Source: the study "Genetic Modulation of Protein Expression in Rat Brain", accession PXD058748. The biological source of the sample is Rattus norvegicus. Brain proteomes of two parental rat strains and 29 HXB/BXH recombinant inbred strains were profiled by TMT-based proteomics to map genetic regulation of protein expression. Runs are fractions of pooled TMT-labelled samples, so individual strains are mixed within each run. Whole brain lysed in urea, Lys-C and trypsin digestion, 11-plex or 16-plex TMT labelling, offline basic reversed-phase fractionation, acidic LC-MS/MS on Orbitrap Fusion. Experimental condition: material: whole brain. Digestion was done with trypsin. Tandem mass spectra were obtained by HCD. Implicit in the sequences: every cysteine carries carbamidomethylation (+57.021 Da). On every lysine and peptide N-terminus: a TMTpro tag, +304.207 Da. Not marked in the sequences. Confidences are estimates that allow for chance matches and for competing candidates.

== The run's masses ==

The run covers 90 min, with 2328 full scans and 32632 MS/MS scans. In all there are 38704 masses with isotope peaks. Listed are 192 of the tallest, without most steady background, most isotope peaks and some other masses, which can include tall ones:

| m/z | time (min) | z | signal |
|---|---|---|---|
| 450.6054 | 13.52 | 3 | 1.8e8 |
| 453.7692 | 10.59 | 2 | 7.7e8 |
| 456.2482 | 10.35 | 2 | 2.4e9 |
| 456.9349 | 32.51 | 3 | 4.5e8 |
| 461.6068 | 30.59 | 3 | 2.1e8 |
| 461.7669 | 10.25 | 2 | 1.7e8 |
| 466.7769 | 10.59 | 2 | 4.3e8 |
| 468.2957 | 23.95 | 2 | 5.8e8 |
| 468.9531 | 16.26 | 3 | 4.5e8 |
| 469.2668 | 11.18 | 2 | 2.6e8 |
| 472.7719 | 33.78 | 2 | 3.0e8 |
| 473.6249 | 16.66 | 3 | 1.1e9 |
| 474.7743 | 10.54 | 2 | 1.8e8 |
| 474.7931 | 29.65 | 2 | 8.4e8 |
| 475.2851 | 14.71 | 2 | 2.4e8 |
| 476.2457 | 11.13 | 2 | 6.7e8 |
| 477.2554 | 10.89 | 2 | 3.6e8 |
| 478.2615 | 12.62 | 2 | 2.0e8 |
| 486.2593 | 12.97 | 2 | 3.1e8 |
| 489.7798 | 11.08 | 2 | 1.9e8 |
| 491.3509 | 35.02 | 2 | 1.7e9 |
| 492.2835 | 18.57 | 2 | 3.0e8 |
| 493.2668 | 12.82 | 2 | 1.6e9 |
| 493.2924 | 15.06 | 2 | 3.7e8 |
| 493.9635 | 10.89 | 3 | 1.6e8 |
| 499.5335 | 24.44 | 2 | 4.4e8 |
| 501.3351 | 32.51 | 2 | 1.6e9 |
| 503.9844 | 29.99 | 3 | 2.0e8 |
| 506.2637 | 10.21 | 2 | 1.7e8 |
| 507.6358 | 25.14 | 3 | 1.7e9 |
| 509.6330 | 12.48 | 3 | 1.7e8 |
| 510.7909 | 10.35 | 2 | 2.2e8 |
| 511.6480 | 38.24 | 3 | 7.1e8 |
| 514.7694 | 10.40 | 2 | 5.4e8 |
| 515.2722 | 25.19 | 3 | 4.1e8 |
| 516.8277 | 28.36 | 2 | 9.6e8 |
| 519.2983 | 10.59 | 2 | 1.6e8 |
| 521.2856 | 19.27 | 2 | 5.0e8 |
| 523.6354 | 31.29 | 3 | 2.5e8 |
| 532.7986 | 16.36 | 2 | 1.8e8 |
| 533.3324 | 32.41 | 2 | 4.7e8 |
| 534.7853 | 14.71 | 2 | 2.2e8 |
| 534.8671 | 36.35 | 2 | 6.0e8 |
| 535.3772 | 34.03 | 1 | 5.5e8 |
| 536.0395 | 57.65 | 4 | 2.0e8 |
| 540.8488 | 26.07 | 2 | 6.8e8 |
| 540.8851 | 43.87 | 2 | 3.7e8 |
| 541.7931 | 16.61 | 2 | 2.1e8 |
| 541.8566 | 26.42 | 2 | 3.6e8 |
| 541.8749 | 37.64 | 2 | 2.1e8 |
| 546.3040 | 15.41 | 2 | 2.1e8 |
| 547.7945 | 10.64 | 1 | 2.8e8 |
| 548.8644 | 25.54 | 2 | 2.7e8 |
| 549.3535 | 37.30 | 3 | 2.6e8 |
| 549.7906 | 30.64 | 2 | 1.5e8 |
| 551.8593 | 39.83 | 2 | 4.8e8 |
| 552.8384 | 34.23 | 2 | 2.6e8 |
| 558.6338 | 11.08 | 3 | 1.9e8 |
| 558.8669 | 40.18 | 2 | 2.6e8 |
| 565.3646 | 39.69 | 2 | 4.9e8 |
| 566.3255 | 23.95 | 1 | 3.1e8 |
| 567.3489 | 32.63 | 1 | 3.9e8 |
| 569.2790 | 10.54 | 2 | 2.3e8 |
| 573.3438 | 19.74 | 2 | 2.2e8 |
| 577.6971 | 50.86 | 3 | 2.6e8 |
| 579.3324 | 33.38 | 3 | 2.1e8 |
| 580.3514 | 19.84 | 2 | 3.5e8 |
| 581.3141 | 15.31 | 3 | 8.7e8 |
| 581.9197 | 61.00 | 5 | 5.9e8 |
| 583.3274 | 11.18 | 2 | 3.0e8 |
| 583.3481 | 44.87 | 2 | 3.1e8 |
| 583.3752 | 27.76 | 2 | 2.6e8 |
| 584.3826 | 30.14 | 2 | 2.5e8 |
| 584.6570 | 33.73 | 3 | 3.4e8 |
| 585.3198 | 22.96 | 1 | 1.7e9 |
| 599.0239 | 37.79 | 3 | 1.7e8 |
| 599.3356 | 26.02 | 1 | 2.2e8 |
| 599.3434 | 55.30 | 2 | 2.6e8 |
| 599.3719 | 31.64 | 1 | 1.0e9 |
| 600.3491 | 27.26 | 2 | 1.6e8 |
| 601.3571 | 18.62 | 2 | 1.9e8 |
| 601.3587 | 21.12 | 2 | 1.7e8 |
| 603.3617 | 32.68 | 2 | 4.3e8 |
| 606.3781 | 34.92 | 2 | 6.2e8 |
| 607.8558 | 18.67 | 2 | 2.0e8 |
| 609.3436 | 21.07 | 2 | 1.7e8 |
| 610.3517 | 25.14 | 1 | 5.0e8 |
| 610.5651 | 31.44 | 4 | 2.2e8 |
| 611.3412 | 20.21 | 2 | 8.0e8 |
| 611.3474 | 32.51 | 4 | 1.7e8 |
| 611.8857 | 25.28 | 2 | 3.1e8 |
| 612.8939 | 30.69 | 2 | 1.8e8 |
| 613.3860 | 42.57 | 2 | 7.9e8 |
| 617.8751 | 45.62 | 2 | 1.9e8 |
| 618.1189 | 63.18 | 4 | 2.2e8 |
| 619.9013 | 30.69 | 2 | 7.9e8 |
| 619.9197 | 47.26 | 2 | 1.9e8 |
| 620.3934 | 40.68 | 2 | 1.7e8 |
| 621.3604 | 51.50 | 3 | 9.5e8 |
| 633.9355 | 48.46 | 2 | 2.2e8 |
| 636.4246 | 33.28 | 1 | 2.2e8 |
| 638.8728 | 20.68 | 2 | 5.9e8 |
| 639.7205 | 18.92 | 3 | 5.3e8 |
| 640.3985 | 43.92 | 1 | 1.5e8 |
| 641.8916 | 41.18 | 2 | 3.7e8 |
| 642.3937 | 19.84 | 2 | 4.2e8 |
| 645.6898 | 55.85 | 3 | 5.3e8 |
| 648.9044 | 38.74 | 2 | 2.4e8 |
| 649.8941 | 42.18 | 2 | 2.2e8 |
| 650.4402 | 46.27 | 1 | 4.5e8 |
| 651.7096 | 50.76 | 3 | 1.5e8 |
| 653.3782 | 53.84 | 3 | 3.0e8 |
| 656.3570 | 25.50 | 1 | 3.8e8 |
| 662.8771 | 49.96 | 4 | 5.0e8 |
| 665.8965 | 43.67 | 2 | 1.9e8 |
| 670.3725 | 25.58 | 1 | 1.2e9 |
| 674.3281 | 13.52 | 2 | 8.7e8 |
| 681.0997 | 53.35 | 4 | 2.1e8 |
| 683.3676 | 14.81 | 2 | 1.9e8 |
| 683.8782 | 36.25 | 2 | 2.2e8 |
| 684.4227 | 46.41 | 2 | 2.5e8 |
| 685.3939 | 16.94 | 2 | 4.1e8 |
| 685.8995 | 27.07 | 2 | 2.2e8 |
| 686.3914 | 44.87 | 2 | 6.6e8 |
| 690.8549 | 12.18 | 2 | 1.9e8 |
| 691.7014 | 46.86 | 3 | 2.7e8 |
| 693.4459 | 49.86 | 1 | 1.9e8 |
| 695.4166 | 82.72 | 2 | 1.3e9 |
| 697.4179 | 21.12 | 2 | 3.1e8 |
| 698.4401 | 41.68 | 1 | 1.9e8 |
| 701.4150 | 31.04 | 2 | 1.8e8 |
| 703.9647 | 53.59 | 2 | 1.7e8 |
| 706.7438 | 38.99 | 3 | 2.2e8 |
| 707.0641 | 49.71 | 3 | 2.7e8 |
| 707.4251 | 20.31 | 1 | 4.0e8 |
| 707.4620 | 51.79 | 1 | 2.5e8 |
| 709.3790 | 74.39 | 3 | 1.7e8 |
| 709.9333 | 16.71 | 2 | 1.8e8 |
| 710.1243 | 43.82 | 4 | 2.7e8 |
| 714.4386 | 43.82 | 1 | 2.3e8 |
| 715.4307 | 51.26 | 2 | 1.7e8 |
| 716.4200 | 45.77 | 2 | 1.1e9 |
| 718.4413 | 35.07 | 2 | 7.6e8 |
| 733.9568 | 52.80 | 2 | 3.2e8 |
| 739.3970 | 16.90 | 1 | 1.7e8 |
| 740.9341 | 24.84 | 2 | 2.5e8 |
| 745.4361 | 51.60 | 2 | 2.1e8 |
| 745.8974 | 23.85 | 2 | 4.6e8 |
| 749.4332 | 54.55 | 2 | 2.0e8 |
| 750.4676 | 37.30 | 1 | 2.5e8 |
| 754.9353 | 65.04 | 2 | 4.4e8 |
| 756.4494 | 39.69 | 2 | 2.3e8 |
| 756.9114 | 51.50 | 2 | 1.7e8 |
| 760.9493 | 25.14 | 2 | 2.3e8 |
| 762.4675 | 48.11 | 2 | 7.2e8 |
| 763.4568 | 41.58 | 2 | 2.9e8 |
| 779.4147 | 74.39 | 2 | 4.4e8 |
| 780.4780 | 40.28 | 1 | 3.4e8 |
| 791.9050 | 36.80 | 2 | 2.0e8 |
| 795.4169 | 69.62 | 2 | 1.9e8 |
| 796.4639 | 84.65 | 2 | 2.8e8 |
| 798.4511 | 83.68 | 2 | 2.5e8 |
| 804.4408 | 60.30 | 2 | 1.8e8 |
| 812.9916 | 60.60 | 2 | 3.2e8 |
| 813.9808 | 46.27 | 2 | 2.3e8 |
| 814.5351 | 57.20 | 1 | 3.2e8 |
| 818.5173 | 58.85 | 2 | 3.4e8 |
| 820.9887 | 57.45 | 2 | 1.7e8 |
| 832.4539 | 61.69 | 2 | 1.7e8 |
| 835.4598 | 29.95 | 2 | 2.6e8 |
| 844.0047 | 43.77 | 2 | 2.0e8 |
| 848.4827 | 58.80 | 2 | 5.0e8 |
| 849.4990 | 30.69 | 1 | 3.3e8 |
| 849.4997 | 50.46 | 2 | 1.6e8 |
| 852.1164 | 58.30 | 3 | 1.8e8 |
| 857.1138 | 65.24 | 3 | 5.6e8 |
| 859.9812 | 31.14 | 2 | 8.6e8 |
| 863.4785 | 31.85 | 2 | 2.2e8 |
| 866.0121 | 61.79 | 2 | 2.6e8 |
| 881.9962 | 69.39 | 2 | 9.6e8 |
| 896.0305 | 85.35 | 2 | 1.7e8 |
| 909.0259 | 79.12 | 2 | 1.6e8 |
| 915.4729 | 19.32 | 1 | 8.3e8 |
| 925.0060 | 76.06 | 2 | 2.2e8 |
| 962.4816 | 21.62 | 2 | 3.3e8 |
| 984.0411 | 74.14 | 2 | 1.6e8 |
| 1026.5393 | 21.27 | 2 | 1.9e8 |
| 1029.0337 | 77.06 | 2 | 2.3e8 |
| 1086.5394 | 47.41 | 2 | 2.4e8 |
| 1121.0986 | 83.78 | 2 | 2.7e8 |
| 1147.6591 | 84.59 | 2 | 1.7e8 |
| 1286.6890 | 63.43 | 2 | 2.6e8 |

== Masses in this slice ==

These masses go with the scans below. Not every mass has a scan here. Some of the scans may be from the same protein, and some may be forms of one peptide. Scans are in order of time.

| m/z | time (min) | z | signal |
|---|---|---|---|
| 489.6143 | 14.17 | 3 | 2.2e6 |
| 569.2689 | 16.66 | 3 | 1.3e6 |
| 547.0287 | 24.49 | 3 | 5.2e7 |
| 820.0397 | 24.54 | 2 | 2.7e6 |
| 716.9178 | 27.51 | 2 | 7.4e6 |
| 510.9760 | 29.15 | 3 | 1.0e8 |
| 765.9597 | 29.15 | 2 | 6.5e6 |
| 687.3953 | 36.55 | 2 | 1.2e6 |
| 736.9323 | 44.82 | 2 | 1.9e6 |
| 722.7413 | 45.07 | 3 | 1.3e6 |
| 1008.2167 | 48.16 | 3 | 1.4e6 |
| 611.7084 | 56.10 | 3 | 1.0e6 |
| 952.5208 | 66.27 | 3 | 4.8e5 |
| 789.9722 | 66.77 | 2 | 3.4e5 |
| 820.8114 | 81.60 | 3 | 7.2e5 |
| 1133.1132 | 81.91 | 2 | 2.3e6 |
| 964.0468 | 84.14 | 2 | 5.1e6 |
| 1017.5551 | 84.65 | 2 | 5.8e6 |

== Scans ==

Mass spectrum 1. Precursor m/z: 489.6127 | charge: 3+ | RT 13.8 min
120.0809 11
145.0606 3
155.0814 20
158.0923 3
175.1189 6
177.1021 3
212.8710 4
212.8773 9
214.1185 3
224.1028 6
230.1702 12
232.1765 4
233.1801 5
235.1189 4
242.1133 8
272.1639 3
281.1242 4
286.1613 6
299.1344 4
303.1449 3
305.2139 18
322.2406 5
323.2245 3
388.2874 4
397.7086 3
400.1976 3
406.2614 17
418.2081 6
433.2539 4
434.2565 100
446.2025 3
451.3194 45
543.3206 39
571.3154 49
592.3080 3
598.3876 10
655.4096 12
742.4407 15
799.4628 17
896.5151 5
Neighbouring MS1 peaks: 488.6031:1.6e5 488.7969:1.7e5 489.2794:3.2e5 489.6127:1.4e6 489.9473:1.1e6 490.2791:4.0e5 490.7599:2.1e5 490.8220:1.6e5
Sequence: EHPGSGFK (prob. 0.99)
Protein: Sodium channel protein type 8 subunit alpha (Scn8a, O88420)
Explained peaks:
120.0809 11 imm F
145.0606 3 internal GS
155.0814 20 internal PG
158.0923 3 none
175.1189 6 none
177.1021 3 none
212.8710 4 none
212.8773 9 none
214.1185 3 none
224.1028 6 internal PGS-H2O
230.1702 12 none
232.1765 4 none
233.1801 5 none
235.1189 4 internal HP
242.1133 8 internal PGS
272.1639 3 none
281.1242 4 none
286.1613 6 b2²⁺
299.1344 4 internal PGSG
303.1449 3 none
305.2139 18 intact tag
322.2406 5 none
323.2245 3 none
388.2874 4 none
397.7086 3 b5-H2O²⁺
400.1976 3 none
406.2614 17 a1
418.2081 6 none
433.2539 4 none
434.2565 100 b1
446.2025 3 internal PGSGF
451.3194 45 y1
543.3206 39 a2
571.3154 49 b2
592.3080 3 none
598.3876 10 y2
655.4096 12 y3
742.4407 15 y4
799.4628 17 y5
896.5151 5 y6

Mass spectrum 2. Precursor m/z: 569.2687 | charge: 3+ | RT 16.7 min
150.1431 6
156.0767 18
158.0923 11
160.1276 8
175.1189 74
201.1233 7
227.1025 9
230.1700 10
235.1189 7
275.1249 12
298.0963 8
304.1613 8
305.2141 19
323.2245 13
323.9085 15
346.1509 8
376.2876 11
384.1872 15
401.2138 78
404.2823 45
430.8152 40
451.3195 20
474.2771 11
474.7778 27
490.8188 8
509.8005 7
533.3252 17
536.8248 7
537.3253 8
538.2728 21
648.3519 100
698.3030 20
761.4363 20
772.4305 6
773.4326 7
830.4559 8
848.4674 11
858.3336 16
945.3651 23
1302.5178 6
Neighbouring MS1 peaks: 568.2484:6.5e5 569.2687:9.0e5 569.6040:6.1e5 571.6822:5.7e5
Sequence: VEDLSCCHPER (prob. 0.99)
Protein: Transient receptor potential cation channel subfamily M member 3 (Trpm3, A0A8I6ALW5)
Explained peaks:
150.1431 6 none
156.0767 18 none
158.0923 11 y1-NH3
160.1276 8 none
175.1189 74 y1
201.1233 7 internal LS
227.1025 9 internal PE
230.1700 10 none
235.1189 7 internal HP
275.1249 12 none
298.0963 8 internal CH
304.1613 8 y2
305.2141 19 intact tag
323.2245 13 none
323.9085 15 none
346.1509 8 none
376.2876 11 a1
384.1872 15 y3-NH3
401.2138 78 y3
404.2823 45 b1
430.8152 40 none
451.3195 20 none
474.2771 11 none
474.7778 27 none
490.8188 8 none
509.8005 7 none
533.3252 17 b2
536.8248 7 none
537.3253 8 none
538.2728 21 y4
648.3519 100 b3
698.3030 20 y5
761.4363 20 b4
772.4305 6 none
773.4326 7 none
830.4559 8 b5-H2O
848.4674 11 b5
858.3336 16 y6
945.3651 23 y7
1302.5178 6 y10

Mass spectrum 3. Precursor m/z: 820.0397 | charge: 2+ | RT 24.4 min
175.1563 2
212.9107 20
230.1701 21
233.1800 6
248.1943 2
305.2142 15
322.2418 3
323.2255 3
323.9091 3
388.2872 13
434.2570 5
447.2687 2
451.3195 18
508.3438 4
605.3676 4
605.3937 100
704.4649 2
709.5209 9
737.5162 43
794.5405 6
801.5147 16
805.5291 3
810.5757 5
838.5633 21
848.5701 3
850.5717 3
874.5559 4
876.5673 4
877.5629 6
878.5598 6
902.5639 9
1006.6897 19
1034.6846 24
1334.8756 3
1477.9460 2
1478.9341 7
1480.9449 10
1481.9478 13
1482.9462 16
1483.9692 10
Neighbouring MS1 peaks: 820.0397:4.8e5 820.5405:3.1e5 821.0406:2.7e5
Sequence: KTPVPGK (prob. 0.99)
Protein: Ras-related protein Rap-1b (Rap1b, Q62636)
Explained peaks:
175.1563 2 none
212.9107 20 none
230.1701 21 none
233.1800 6 none
248.1943 2 none
305.2142 15 intact tag
322.2418 3 none
323.2255 3 none
323.9091 3 none
388.2872 13 none
434.2570 5 none
447.2687 2 none
451.3195 18 y1
508.3438 4 y2
605.3676 4 none
605.3937 100 y3
704.4649 2 y4
709.5209 9 a1
737.5162 43 b1
794.5405 6 none
801.5147 16 y5
805.5291 3 none
810.5757 5 a2
838.5633 21 b2
848.5701 3 none
850.5717 3 none
874.5559 4 none
876.5673 4 none
877.5629 6 none
878.5598 6 none
902.5639 9 y6
1006.6897 19 a4
1034.6846 24 b4
1334.8756 3 none
1477.9460 2 none
1478.9341 7 none
1480.9449 10 none
1481.9478 13 none
1482.9462 16 none
1483.9692 10 none

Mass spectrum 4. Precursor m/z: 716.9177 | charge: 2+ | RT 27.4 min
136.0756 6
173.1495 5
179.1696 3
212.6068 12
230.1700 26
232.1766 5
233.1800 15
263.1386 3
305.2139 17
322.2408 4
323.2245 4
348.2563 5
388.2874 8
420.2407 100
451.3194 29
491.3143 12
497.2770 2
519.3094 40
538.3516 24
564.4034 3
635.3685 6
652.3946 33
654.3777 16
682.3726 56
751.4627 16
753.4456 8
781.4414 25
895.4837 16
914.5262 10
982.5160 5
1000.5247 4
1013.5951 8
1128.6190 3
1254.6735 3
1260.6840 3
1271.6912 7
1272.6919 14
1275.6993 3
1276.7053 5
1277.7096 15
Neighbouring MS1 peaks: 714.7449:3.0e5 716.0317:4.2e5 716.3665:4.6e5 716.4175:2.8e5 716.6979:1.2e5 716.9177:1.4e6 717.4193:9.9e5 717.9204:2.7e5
Sequence: DVYVNSK (prob. 0.99)
Protein: NADH dehydrogenase [ubiquinone] 1 alpha subcomplex assembly factor 4 (Ndufaf4, Q9NQR8)
Explained peaks:
136.0756 6 imm Y
173.1495 5 none
179.1696 3 none
212.6068 12 none
230.1700 26 none
232.1766 5 none
233.1800 15 none
263.1386 3 internal VY
305.2139 17 intact tag
322.2408 4 none
323.2245 4 none
348.2563 5 none
388.2874 8 none
420.2407 100 b1
451.3194 29 y1
491.3143 12 a2
497.2770 2 none
519.3094 40 b2
538.3516 24 y2
564.4034 3 none
635.3685 6 y3-NH3
652.3946 33 y3
654.3777 16 a3
682.3726 56 b3
751.4627 16 y4
753.4456 8 a4
781.4414 25 b4
895.4837 16 b5
914.5262 10 y5
982.5160 5 b6
1000.5247 4 none
1013.5951 8 y6
1128.6190 3 none
1254.6735 3 none
1260.6840 3 none
1271.6912 7 none
1272.6919 14 none
1275.6993 3 none
1276.7053 5 none
1277.7096 15 none

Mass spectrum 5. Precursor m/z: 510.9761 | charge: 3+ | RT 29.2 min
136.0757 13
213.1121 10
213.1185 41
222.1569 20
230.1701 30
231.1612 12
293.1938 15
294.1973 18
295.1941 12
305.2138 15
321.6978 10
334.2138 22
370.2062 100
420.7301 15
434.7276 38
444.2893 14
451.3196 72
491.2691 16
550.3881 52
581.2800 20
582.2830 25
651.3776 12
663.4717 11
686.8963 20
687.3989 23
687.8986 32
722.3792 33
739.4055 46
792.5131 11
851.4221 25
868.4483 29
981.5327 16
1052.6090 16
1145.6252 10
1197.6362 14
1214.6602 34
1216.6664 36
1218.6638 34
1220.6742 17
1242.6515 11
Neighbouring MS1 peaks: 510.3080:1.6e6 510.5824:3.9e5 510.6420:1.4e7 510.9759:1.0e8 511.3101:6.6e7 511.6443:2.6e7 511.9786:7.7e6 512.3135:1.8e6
Sequence: RYDEIVK (prob. 0.99)
Protein: Elongation factor 1-alpha 2 (Eef1a2, P62632)
Explained peaks:
136.0757 13 imm Y
213.1121 10 none
213.1185 41 none
222.1569 20 none
230.1701 30 none
231.1612 12 b1²⁺
293.1938 15 none
294.1973 18 none
295.1941 12 none
305.2138 15 intact tag
321.6978 10 none
334.2138 22 none
370.2062 100 b3²⁺
420.7301 15 none
434.7276 38 b4²⁺
444.2893 14 none
451.3196 72 y1
491.2691 16 b5²⁺
550.3881 52 y2
581.2800 20 none
582.2830 25 none
651.3776 12 none
663.4717 11 y3
686.8963 20 none
687.3989 23 none
687.8986 32 none
722.3792 33 b3-NH3
739.4055 46 b3
792.5131 11 y4
851.4221 25 b4-NH3
868.4483 29 b4
981.5327 16 b5
1052.6090 16 none
1145.6252 10 none
1197.6362 14 none
1214.6602 34 none
1216.6664 36 none
1218.6638 34 none
1220.6742 17 none
1242.6515 11 none

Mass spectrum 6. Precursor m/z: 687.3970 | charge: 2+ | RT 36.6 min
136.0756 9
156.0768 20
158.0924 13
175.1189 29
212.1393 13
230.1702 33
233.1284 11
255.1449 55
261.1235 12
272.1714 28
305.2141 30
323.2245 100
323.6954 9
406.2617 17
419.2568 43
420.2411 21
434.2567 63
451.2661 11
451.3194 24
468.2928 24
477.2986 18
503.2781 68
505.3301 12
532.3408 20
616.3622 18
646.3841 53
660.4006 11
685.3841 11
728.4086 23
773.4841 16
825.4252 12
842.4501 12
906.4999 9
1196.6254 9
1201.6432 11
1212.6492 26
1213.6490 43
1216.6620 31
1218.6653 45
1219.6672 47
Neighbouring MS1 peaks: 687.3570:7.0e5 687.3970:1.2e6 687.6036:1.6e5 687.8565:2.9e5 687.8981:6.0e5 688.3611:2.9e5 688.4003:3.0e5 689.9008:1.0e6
Sequence: NINPYPVPR (prob. 0.99)
Protein: Evolutionarily conserved signaling intermediate in Toll pathway, mitochondrial (Ecsit, Q5XIC2)
Explained peaks:
136.0756 9 imm Y
156.0768 20 none
158.0924 13 y1-NH3
175.1189 29 y1
212.1393 13 none
230.1702 33 none
233.1284 11 none
255.1449 55 y2-NH3
261.1235 12 none
272.1714 28 y2
305.2141 30 intact tag
323.2245 100 none
323.6954 9 none
406.2617 17 none
419.2568 43 b1
420.2411 21 none
434.2567 63 none
451.2661 11 y4-NH3
451.3194 24 none
468.2928 24 y4
477.2986 18 none
503.2781 68 none
505.3301 12 none
532.3408 20 b2
616.3622 18 none
646.3841 53 b3
660.4006 11 none
685.3841 11 none
728.4086 23 y6
773.4841 16 none
825.4252 12 y7-NH3
842.4501 12 y7
906.4999 9 b5
1196.6254 9 none
1201.6432 11 none
1212.6492 26 none
1213.6490 43 none
1216.6620 31 none
1218.6653 45 none
1219.6672 47 none

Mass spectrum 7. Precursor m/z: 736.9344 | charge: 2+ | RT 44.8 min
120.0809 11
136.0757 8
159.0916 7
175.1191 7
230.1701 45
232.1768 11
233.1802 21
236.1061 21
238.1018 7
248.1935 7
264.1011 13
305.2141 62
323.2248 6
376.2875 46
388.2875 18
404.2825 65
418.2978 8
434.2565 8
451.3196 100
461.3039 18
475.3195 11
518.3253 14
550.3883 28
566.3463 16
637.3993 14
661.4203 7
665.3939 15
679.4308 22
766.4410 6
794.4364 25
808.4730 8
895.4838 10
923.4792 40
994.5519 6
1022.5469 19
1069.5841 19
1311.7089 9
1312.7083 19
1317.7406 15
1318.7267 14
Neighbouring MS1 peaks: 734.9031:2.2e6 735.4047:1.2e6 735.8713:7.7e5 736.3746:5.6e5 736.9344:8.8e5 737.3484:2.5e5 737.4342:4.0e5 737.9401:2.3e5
Sequence: VGGFEEVK (prob. 0.99)
Protein: Sodium/myo-inositol cotransporter (Slc5a3, A0A8I6GM79)
Explained peaks:
120.0809 11 imm F
136.0757 8 none
159.0916 7 none
175.1191 7 none
230.1701 45 none
232.1768 11 none
233.1802 21 none
236.1061 21 none
238.1018 7 none
248.1935 7 none
264.1011 13 none
305.2141 62 intact tag
323.2248 6 none
376.2875 46 a1
388.2875 18 none
404.2825 65 b1
418.2978 8 none
434.2565 8 none
451.3196 100 y1
461.3039 18 b2
475.3195 11 none
518.3253 14 b3
550.3883 28 y2
566.3463 16 none
637.3993 14 a4
661.4203 7 y3-H2O
665.3939 15 b4
679.4308 22 y3
766.4410 6 a5
794.4364 25 b5
808.4730 8 y4
895.4838 10 a6
923.4792 40 b6
994.5519 6 y6-H2O
1022.5469 19 b7
1069.5841 19 y7
1311.7089 9 none
1312.7083 19 none
1317.7406 15 none
1318.7267 14 none

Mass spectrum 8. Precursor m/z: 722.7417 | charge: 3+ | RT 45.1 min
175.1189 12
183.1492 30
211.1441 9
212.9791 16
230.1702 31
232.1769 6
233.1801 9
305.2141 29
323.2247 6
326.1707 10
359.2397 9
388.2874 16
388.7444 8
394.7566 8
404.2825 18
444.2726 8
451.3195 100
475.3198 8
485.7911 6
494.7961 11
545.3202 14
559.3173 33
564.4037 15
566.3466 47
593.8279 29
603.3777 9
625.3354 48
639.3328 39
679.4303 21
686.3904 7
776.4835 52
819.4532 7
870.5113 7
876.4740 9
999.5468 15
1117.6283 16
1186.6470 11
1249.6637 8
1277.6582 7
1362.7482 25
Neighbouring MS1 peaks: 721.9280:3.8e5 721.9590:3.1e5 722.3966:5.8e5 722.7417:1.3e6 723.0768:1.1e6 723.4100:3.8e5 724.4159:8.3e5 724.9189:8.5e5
Sequence: RQNLATECLPLDK (prob. 0.99)
Protein: tRNA methyltransferase 10 homolog C (Trmt10c, Q5U2R4)
Explained peaks:
175.1189 12 none
183.1492 30 internal LP-CO
211.1441 9 internal LP
212.9791 16 none
230.1702 31 none
232.1769 6 none
233.1801 9 none
305.2141 29 intact tag
323.2247 6 none
326.1707 10 internal PLD
359.2397 9 none
388.2874 16 none
388.7444 8 y4²⁺
394.7566 8 none
404.2825 18 none
444.2726 8 b5²⁺
451.3195 100 y1
475.3198 8 none
485.7911 6 b6-H2O²⁺
494.7961 11 b6²⁺
545.3202 14 none
559.3173 33 b7²⁺
564.4037 15 none
566.3466 47 y2
593.8279 29 none
603.3777 9 none
625.3354 48 none
639.3328 39 b8²⁺
679.4303 21 y3
686.3904 7 b3-NH3
776.4835 52 y4
819.4532 7 none
870.5113 7 b5-NH3
876.4740 9 none
999.5468 15 none
1117.6283 16 b7
1186.6470 11 none
1249.6637 8 a8
1277.6582 7 b8
1362.7482 25 none

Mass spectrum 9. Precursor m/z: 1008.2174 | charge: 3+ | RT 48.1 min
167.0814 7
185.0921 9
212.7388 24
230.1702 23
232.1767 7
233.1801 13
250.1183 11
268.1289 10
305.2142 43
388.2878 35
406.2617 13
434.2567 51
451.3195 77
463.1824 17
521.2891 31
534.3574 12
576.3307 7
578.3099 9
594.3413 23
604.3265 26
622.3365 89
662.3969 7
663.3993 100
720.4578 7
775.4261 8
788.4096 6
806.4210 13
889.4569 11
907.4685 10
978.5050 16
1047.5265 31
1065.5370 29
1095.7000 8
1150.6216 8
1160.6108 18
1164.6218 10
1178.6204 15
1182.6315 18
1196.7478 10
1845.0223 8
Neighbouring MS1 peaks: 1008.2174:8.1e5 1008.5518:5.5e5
Sequence: ESTPSTASLPSYDSVTKPDK (prob. 0.99)
Protein: Sodium channel protein type 8 subunit alpha (Scn8a, O88420)
Explained peaks:
167.0814 7 internal PS-H2O
185.0921 9 internal PS
212.7388 24 none
230.1702 23 none
232.1767 7 none
233.1801 13 none
250.1183 11 none
268.1289 10 none
305.2142 43 intact tag
388.2878 35 none
406.2617 13 a1
434.2567 51 b1
451.3195 77 y1
463.1824 17 internal PSYD
521.2891 31 b2
534.3574 12 internal TK
576.3307 7 none
578.3099 9 none
594.3413 23 a3
604.3265 26 b3-H2O
622.3365 89 b3
662.3969 7 none
663.3993 100 y3
720.4578 7 internal SVTK
775.4261 8 none
788.4096 6 b5-H2O
806.4210 13 b5
889.4569 11 b6-H2O
907.4685 10 b6
978.5050 16 b7
1047.5265 31 b8-H2O
1065.5370 29 b8
1095.7000 8 y4
1150.6216 8 a9
1160.6108 18 b9-H2O
1164.6218 10 none
1178.6204 15 b9
1182.6315 18 none
1196.7478 10 y5
1845.0223 8 y11

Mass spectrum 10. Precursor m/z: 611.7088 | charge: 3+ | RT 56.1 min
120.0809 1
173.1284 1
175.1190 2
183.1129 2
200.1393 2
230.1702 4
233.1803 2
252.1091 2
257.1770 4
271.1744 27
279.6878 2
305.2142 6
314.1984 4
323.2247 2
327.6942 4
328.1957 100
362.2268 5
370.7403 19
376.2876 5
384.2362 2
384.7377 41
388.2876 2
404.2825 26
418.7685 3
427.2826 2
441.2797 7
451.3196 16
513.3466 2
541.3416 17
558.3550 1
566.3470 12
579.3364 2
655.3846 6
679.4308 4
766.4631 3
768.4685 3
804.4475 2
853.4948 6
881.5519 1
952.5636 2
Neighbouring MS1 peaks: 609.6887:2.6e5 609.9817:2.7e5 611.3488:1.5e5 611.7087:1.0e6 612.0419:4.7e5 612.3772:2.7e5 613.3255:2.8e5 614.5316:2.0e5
Sequence: VHNLLVSSLDK (prob. 0.99)
Protein: HEAT repeat containing 5B (Heatr5b, A0ABK0LGW6)
Explained peaks:
120.0809 1 none
173.1284 1 none
175.1190 2 none
183.1129 2 none
200.1393 2 none
230.1702 4 none
233.1803 2 none
252.1091 2 internal HN
257.1770 4 none
271.1744 27 b2²⁺
279.6878 2 none
305.2142 6 intact tag
314.1984 4 none
323.2247 2 none
327.6942 4 none
328.1957 100 b3²⁺
362.2268 5 none
370.7403 19 none
376.2876 5 a1
384.2362 2 none
384.7377 41 b4²⁺
388.2876 2 none
404.2825 26 b1
418.7685 3 none
427.2826 2 none
441.2797 7 b5²⁺
451.3196 16 y1
513.3466 2 a2
541.3416 17 b2
558.3550 1 none
566.3470 12 y2
579.3364 2 none
655.3846 6 b3
679.4308 4 y3
766.4631 3 y4
768.4685 3 b4
804.4475 2 none
853.4948 6 y5
881.5519 1 b5
952.5636 2 y6

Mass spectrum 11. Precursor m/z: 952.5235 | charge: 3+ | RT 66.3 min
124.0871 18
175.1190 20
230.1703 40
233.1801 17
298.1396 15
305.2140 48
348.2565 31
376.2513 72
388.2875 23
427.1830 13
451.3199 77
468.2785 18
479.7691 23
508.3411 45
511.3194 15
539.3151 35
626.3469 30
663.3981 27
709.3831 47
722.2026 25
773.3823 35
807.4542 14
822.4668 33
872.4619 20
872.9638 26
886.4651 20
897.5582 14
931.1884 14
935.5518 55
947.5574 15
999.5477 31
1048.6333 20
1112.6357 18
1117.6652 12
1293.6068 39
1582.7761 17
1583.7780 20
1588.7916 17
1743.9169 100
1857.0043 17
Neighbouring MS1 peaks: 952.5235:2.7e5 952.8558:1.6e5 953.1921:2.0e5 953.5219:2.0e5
Sequence: AYSM[Oxidation]ILLPAEEEAAVGARPDK (prob. 0.99)
Protein: Capping protein regulator and myosin 1 linker 2 (Carmil2, A0A8I6AF10)
Explained peaks:
124.0871 18 none
175.1190 20 none
230.1703 40 none
233.1801 17 none
298.1396 15 internal PAE
305.2140 48 intact tag
348.2565 31 a1
376.2513 72 b1
388.2875 23 none
427.1830 13 internal PAEE
451.3199 77 y1
468.2785 18 none
479.7691 23 none
508.3411 45 none
511.3194 15 a2
539.3151 35 b2
626.3469 30 b3
663.3981 27 y3
709.3831 47 b4-CH4SO
722.2026 25 none
773.3823 35 b4
807.4542 14 none
822.4668 33 b5-CH4SO
872.4619 20 y14²⁺
872.9638 26 y14²⁺ M+1
886.4651 20 b5
897.5582 14 none
931.1884 14 prec-CH4SO³⁺
935.5518 55 b6-CH4SO
947.5574 15 y6
999.5477 31 b6
1048.6333 20 b7-CH4SO
1112.6357 18 b7
1117.6652 12 y8
1293.6068 39 none
1582.7761 17 none
1583.7780 20 none
1588.7916 17 none
1743.9169 100 y14
1857.0043 17 y15

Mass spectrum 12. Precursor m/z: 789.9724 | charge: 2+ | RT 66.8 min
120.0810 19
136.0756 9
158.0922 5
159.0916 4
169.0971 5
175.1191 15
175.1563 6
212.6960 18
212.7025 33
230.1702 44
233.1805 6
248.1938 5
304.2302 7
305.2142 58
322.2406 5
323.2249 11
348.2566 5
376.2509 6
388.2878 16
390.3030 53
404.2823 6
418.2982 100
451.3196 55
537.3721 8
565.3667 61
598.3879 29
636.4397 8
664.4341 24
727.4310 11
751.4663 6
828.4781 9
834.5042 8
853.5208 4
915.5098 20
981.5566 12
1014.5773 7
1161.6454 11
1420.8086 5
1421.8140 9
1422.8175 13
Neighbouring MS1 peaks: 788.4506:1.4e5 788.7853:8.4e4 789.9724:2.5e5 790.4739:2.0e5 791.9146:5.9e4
Sequence: IFVSTEFK (prob. 0.99)
Protein: Plexin-A2 (Plxna2, D3ZWP6)
Explained peaks:
120.0810 19 imm F
136.0756 9 none
158.0922 5 none
159.0916 4 none
169.0971 5 none
175.1191 15 none
175.1563 6 none
212.6960 18 none
212.7025 33 none
230.1702 44 none
233.1805 6 none
248.1938 5 none
304.2302 7 none
305.2142 58 intact tag
322.2406 5 none
323.2249 11 none
348.2566 5 none
376.2509 6 none
388.2878 16 none
390.3030 53 a1
404.2823 6 none
418.2982 100 b1
451.3196 55 y1
537.3721 8 a2
565.3667 61 b2
598.3879 29 y2
636.4397 8 a3
664.4341 24 b3
727.4310 11 y3
751.4663 6 b4
828.4781 9 y4
834.5042 8 b5-H2O
853.5208 4 none
915.5098 20 y5
981.5566 12 b6
1014.5773 7 y6
1161.6454 11 y7
1420.8086 5 none
1421.8140 9 none
1422.8175 13 none

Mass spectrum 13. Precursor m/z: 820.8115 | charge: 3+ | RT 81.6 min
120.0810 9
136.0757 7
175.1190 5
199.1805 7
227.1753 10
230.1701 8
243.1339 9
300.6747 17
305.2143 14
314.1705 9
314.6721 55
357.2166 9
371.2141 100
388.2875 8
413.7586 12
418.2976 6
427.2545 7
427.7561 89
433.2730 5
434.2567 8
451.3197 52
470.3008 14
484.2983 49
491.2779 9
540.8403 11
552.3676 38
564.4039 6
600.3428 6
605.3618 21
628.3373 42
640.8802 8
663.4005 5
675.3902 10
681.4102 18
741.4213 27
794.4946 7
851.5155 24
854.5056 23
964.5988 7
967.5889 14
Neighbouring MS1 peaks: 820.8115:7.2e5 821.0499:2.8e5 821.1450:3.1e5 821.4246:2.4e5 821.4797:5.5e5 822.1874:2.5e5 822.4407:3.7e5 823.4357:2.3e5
Sequence: EGHLLILEASEIGLETK (prob. 0.99)
Protein: Pleckstrin homology-like domain, family B, member 1 (Phldb1, A0ABK0LXJ5)
Explained peaks:
120.0810 9 none
136.0757 7 none
175.1190 5 none
199.1805 7 internal LL-CO
227.1753 10 internal LL
230.1701 8 none
243.1339 9 internal LE
300.6747 17 none
305.2143 14 intact tag
314.1705 9 internal LEA
314.6721 55 b3²⁺
357.2166 9 none
371.2141 100 b4²⁺
388.2875 8 none
413.7586 12 none
418.2976 6 none
427.2545 7 internal ILEA
427.7561 89 b5²⁺
433.2730 5 none
434.2567 8 b1
451.3197 52 y1
470.3008 14 none
484.2983 49 b6²⁺
491.2779 9 b2
540.8403 11 b7²⁺
552.3676 38 y2
564.4039 6 none
600.3428 6 a3
605.3618 21 b8²⁺
628.3373 42 b3
640.8802 8 b9²⁺
663.4005 5 y3-H2O
675.3902 10 b10-H2O²⁺
681.4102 18 y3
741.4213 27 b4
794.4946 7 y4
851.5155 24 y5
854.5056 23 b5
964.5988 7 y6
967.5889 14 b6

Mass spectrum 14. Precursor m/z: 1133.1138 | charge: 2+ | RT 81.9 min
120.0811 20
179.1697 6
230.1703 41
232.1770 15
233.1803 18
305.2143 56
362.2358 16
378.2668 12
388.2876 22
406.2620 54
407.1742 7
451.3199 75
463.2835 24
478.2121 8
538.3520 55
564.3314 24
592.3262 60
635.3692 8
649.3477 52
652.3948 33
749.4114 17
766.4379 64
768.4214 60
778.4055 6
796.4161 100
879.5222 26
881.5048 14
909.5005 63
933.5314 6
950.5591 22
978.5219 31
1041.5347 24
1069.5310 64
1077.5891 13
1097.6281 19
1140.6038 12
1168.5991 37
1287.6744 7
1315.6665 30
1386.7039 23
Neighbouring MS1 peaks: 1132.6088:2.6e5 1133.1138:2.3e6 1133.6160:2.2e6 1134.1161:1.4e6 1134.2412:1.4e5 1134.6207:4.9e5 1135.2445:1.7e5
Sequence: TGEGFLCVFAINNSK (prob. 0.99)
Protein: GTPase NRas (Nras, Q04970)
Explained peaks:
120.0811 20 imm F
179.1697 6 none
230.1703 41 none
232.1770 15 none
233.1803 18 none
305.2143 56 intact tag
362.2358 16 none
378.2668 12 a1
388.2876 22 none
406.2620 54 b1
407.1742 7 internal CVF
451.3199 75 y1
463.2835 24 b2
478.2121 8 internal GFLC
538.3520 55 y2
564.3314 24 a3
592.3262 60 b3
635.3692 8 y3-NH3
649.3477 52 b4
652.3948 33 y3
749.4114 17 y4-NH3
766.4379 64 y4
768.4214 60 a5
778.4055 6 b5-H2O
796.4161 100 b5
879.5222 26 y5
881.5048 14 a6
909.5005 63 b6
933.5314 6 y6-NH3
950.5591 22 y6
978.5219 31 none
1041.5347 24 a7
1069.5310 64 b7
1077.5891 13 none
1097.6281 19 y7
1140.6038 12 a8
1168.5991 37 b8
1287.6744 7 a9
1315.6665 30 b9
1386.7039 23 b10

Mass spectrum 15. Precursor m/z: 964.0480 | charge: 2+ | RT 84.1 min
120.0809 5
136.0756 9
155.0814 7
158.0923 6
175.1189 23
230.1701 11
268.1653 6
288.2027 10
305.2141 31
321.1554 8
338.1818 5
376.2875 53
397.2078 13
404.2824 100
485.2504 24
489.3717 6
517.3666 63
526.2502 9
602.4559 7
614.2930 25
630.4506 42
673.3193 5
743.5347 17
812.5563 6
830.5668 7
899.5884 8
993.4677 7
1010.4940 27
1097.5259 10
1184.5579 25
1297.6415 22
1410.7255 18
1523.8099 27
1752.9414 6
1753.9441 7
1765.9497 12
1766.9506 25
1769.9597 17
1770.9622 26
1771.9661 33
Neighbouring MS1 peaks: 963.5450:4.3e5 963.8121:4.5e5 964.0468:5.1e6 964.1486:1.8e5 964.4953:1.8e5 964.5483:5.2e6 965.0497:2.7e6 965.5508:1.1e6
Sequence: VLLLSSPGLEEFYR (prob. 0.99)
Protein: Cell cycle and apoptosis regulator 2 (Ccar2, F1LM55)
Explained peaks:
120.0809 5 imm F
136.0756 9 imm Y
155.0814 7 internal PG
158.0923 6 y1-NH3
175.1189 23 y1
230.1701 11 none
268.1653 6 internal PGL
288.2027 10 none
305.2141 31 intact tag
321.1554 8 y2-NH3
338.1818 5 y2
376.2875 53 a1
397.2078 13 internal PGLE
404.2824 100 b1
485.2504 24 y3
489.3717 6 a2
517.3666 63 b2
526.2502 9 internal PGLEE
602.4559 7 a3
614.2930 25 y4
630.4506 42 b3
673.3193 5 internal PGLEEF
743.5347 17 b4
812.5563 6 b5-H2O
830.5668 7 b5
899.5884 8 b6-H2O
993.4677 7 y8-NH3
1010.4940 27 y8
1097.5259 10 y9
1184.5579 25 y10
1297.6415 22 y11
1410.7255 18 y12
1523.8099 27 y13
1752.9414 6 none
1753.9441 7 none
1765.9497 12 none
1766.9506 25 none
1769.9597 17 none
1770.9622 26 none
1771.9661 33 none

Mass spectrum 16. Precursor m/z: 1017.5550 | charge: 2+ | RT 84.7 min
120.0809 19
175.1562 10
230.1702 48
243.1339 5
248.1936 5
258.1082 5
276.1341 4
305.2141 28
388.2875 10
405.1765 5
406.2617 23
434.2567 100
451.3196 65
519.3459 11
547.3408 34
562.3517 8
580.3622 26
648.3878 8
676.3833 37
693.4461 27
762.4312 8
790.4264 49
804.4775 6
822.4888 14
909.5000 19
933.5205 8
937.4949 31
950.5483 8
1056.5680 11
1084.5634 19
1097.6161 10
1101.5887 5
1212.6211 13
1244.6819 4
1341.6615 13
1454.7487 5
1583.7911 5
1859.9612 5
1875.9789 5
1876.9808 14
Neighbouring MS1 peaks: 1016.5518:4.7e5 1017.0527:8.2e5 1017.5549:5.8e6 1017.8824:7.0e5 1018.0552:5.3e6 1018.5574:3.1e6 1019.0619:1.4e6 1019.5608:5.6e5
Sequence: ELENFFQELEK (prob. 0.99)
Protein: Calretinin (Calb2, P47728)
Explained peaks:
120.0809 19 imm F
175.1562 10 none
230.1702 48 none
243.1339 5 internal LE
248.1936 5 none
258.1082 5 internal QE
276.1341 4 internal FQ
305.2141 28 intact tag
388.2875 10 none
405.1765 5 internal FQE
406.2617 23 a1
434.2567 100 b1
451.3196 65 y1
519.3459 11 a2
547.3408 34 b2
562.3517 8 y2-H2O
580.3622 26 y2
648.3878 8 a3
676.3833 37 b3
693.4461 27 y3
762.4312 8 a4
790.4264 49 b4
804.4775 6 y4-H2O
822.4888 14 y4
909.5000 19 a5
933.5205 8 y5-NH3
937.4949 31 b5
950.5483 8 y5
1056.5680 11 a6
1084.5634 19 b6
1097.6161 10 y6
1101.5887 5 none
1212.6211 13 b7
1244.6819 4 y7
1341.6615 13 b8
1454.7487 5 b9
1583.7911 5 b10
1859.9612 5 none
1875.9789 5 none
1876.9808 14 none

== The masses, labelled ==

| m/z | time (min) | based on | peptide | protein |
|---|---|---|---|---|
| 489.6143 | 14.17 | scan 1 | EHPGSGFK | Scn8a |
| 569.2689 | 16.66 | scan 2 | VEDLSCCHPER | Trpm3 |
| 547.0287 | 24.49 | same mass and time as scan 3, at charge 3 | KTPVPGK | Rap1b |
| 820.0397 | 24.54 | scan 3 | KTPVPGK | Rap1b |
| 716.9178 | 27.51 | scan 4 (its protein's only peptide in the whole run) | DVYVNSK | Ndufaf4 (rests on one peptide) |
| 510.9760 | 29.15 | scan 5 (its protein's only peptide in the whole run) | RYDEIVK | Eef1a2 (rests on one peptide) |
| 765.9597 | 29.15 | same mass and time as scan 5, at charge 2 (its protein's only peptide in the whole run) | RYDEIVK | Eef1a2 (rests on one peptide) |
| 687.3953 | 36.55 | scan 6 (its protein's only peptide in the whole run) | NINPYPVPR | Ecsit (rests on one peptide) |
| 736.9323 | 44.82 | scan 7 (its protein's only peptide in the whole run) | VGGFEEVK | Slc5a3 (rests on one peptide) |
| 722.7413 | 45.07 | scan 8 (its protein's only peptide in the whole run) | RQNLATECLPLDK | Trmt10c (rests on one peptide) |
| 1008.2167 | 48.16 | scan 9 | ESTPSTASLPSYDSVTKPDK | Scn8a |
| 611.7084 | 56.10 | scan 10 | VHNLLVSSLDK | Heatr5b |
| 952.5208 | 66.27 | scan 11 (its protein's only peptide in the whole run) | AYSM[Oxidation]ILLPAEEEAAVGARPDK | Carmil2 (rests on one peptide) |
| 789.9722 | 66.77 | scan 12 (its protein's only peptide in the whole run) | IFVSTEFK | Plxna2 (rests on one peptide) |
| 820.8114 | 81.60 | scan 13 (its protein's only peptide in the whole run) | EGHLLILEASEIGLETK | Phldb1 (rests on one peptide) |
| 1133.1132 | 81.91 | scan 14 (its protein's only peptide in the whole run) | TGEGFLCVFAINNSK | Nras (rests on one peptide) |
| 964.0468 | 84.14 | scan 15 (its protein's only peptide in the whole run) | VLLLSSPGLEEFYR | Ccar2 (rests on one peptide) |
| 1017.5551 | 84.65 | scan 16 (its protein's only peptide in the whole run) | ELENFFQELEK | Calb2 (rests on one peptide) |

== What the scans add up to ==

- Scans 1 and 9: 2 peptides of Sodium channel protein type 8 subunit alpha (Scn8a, O88420). These scans cover residues 1724-1731 and 1934-1953 of its 1978 residues.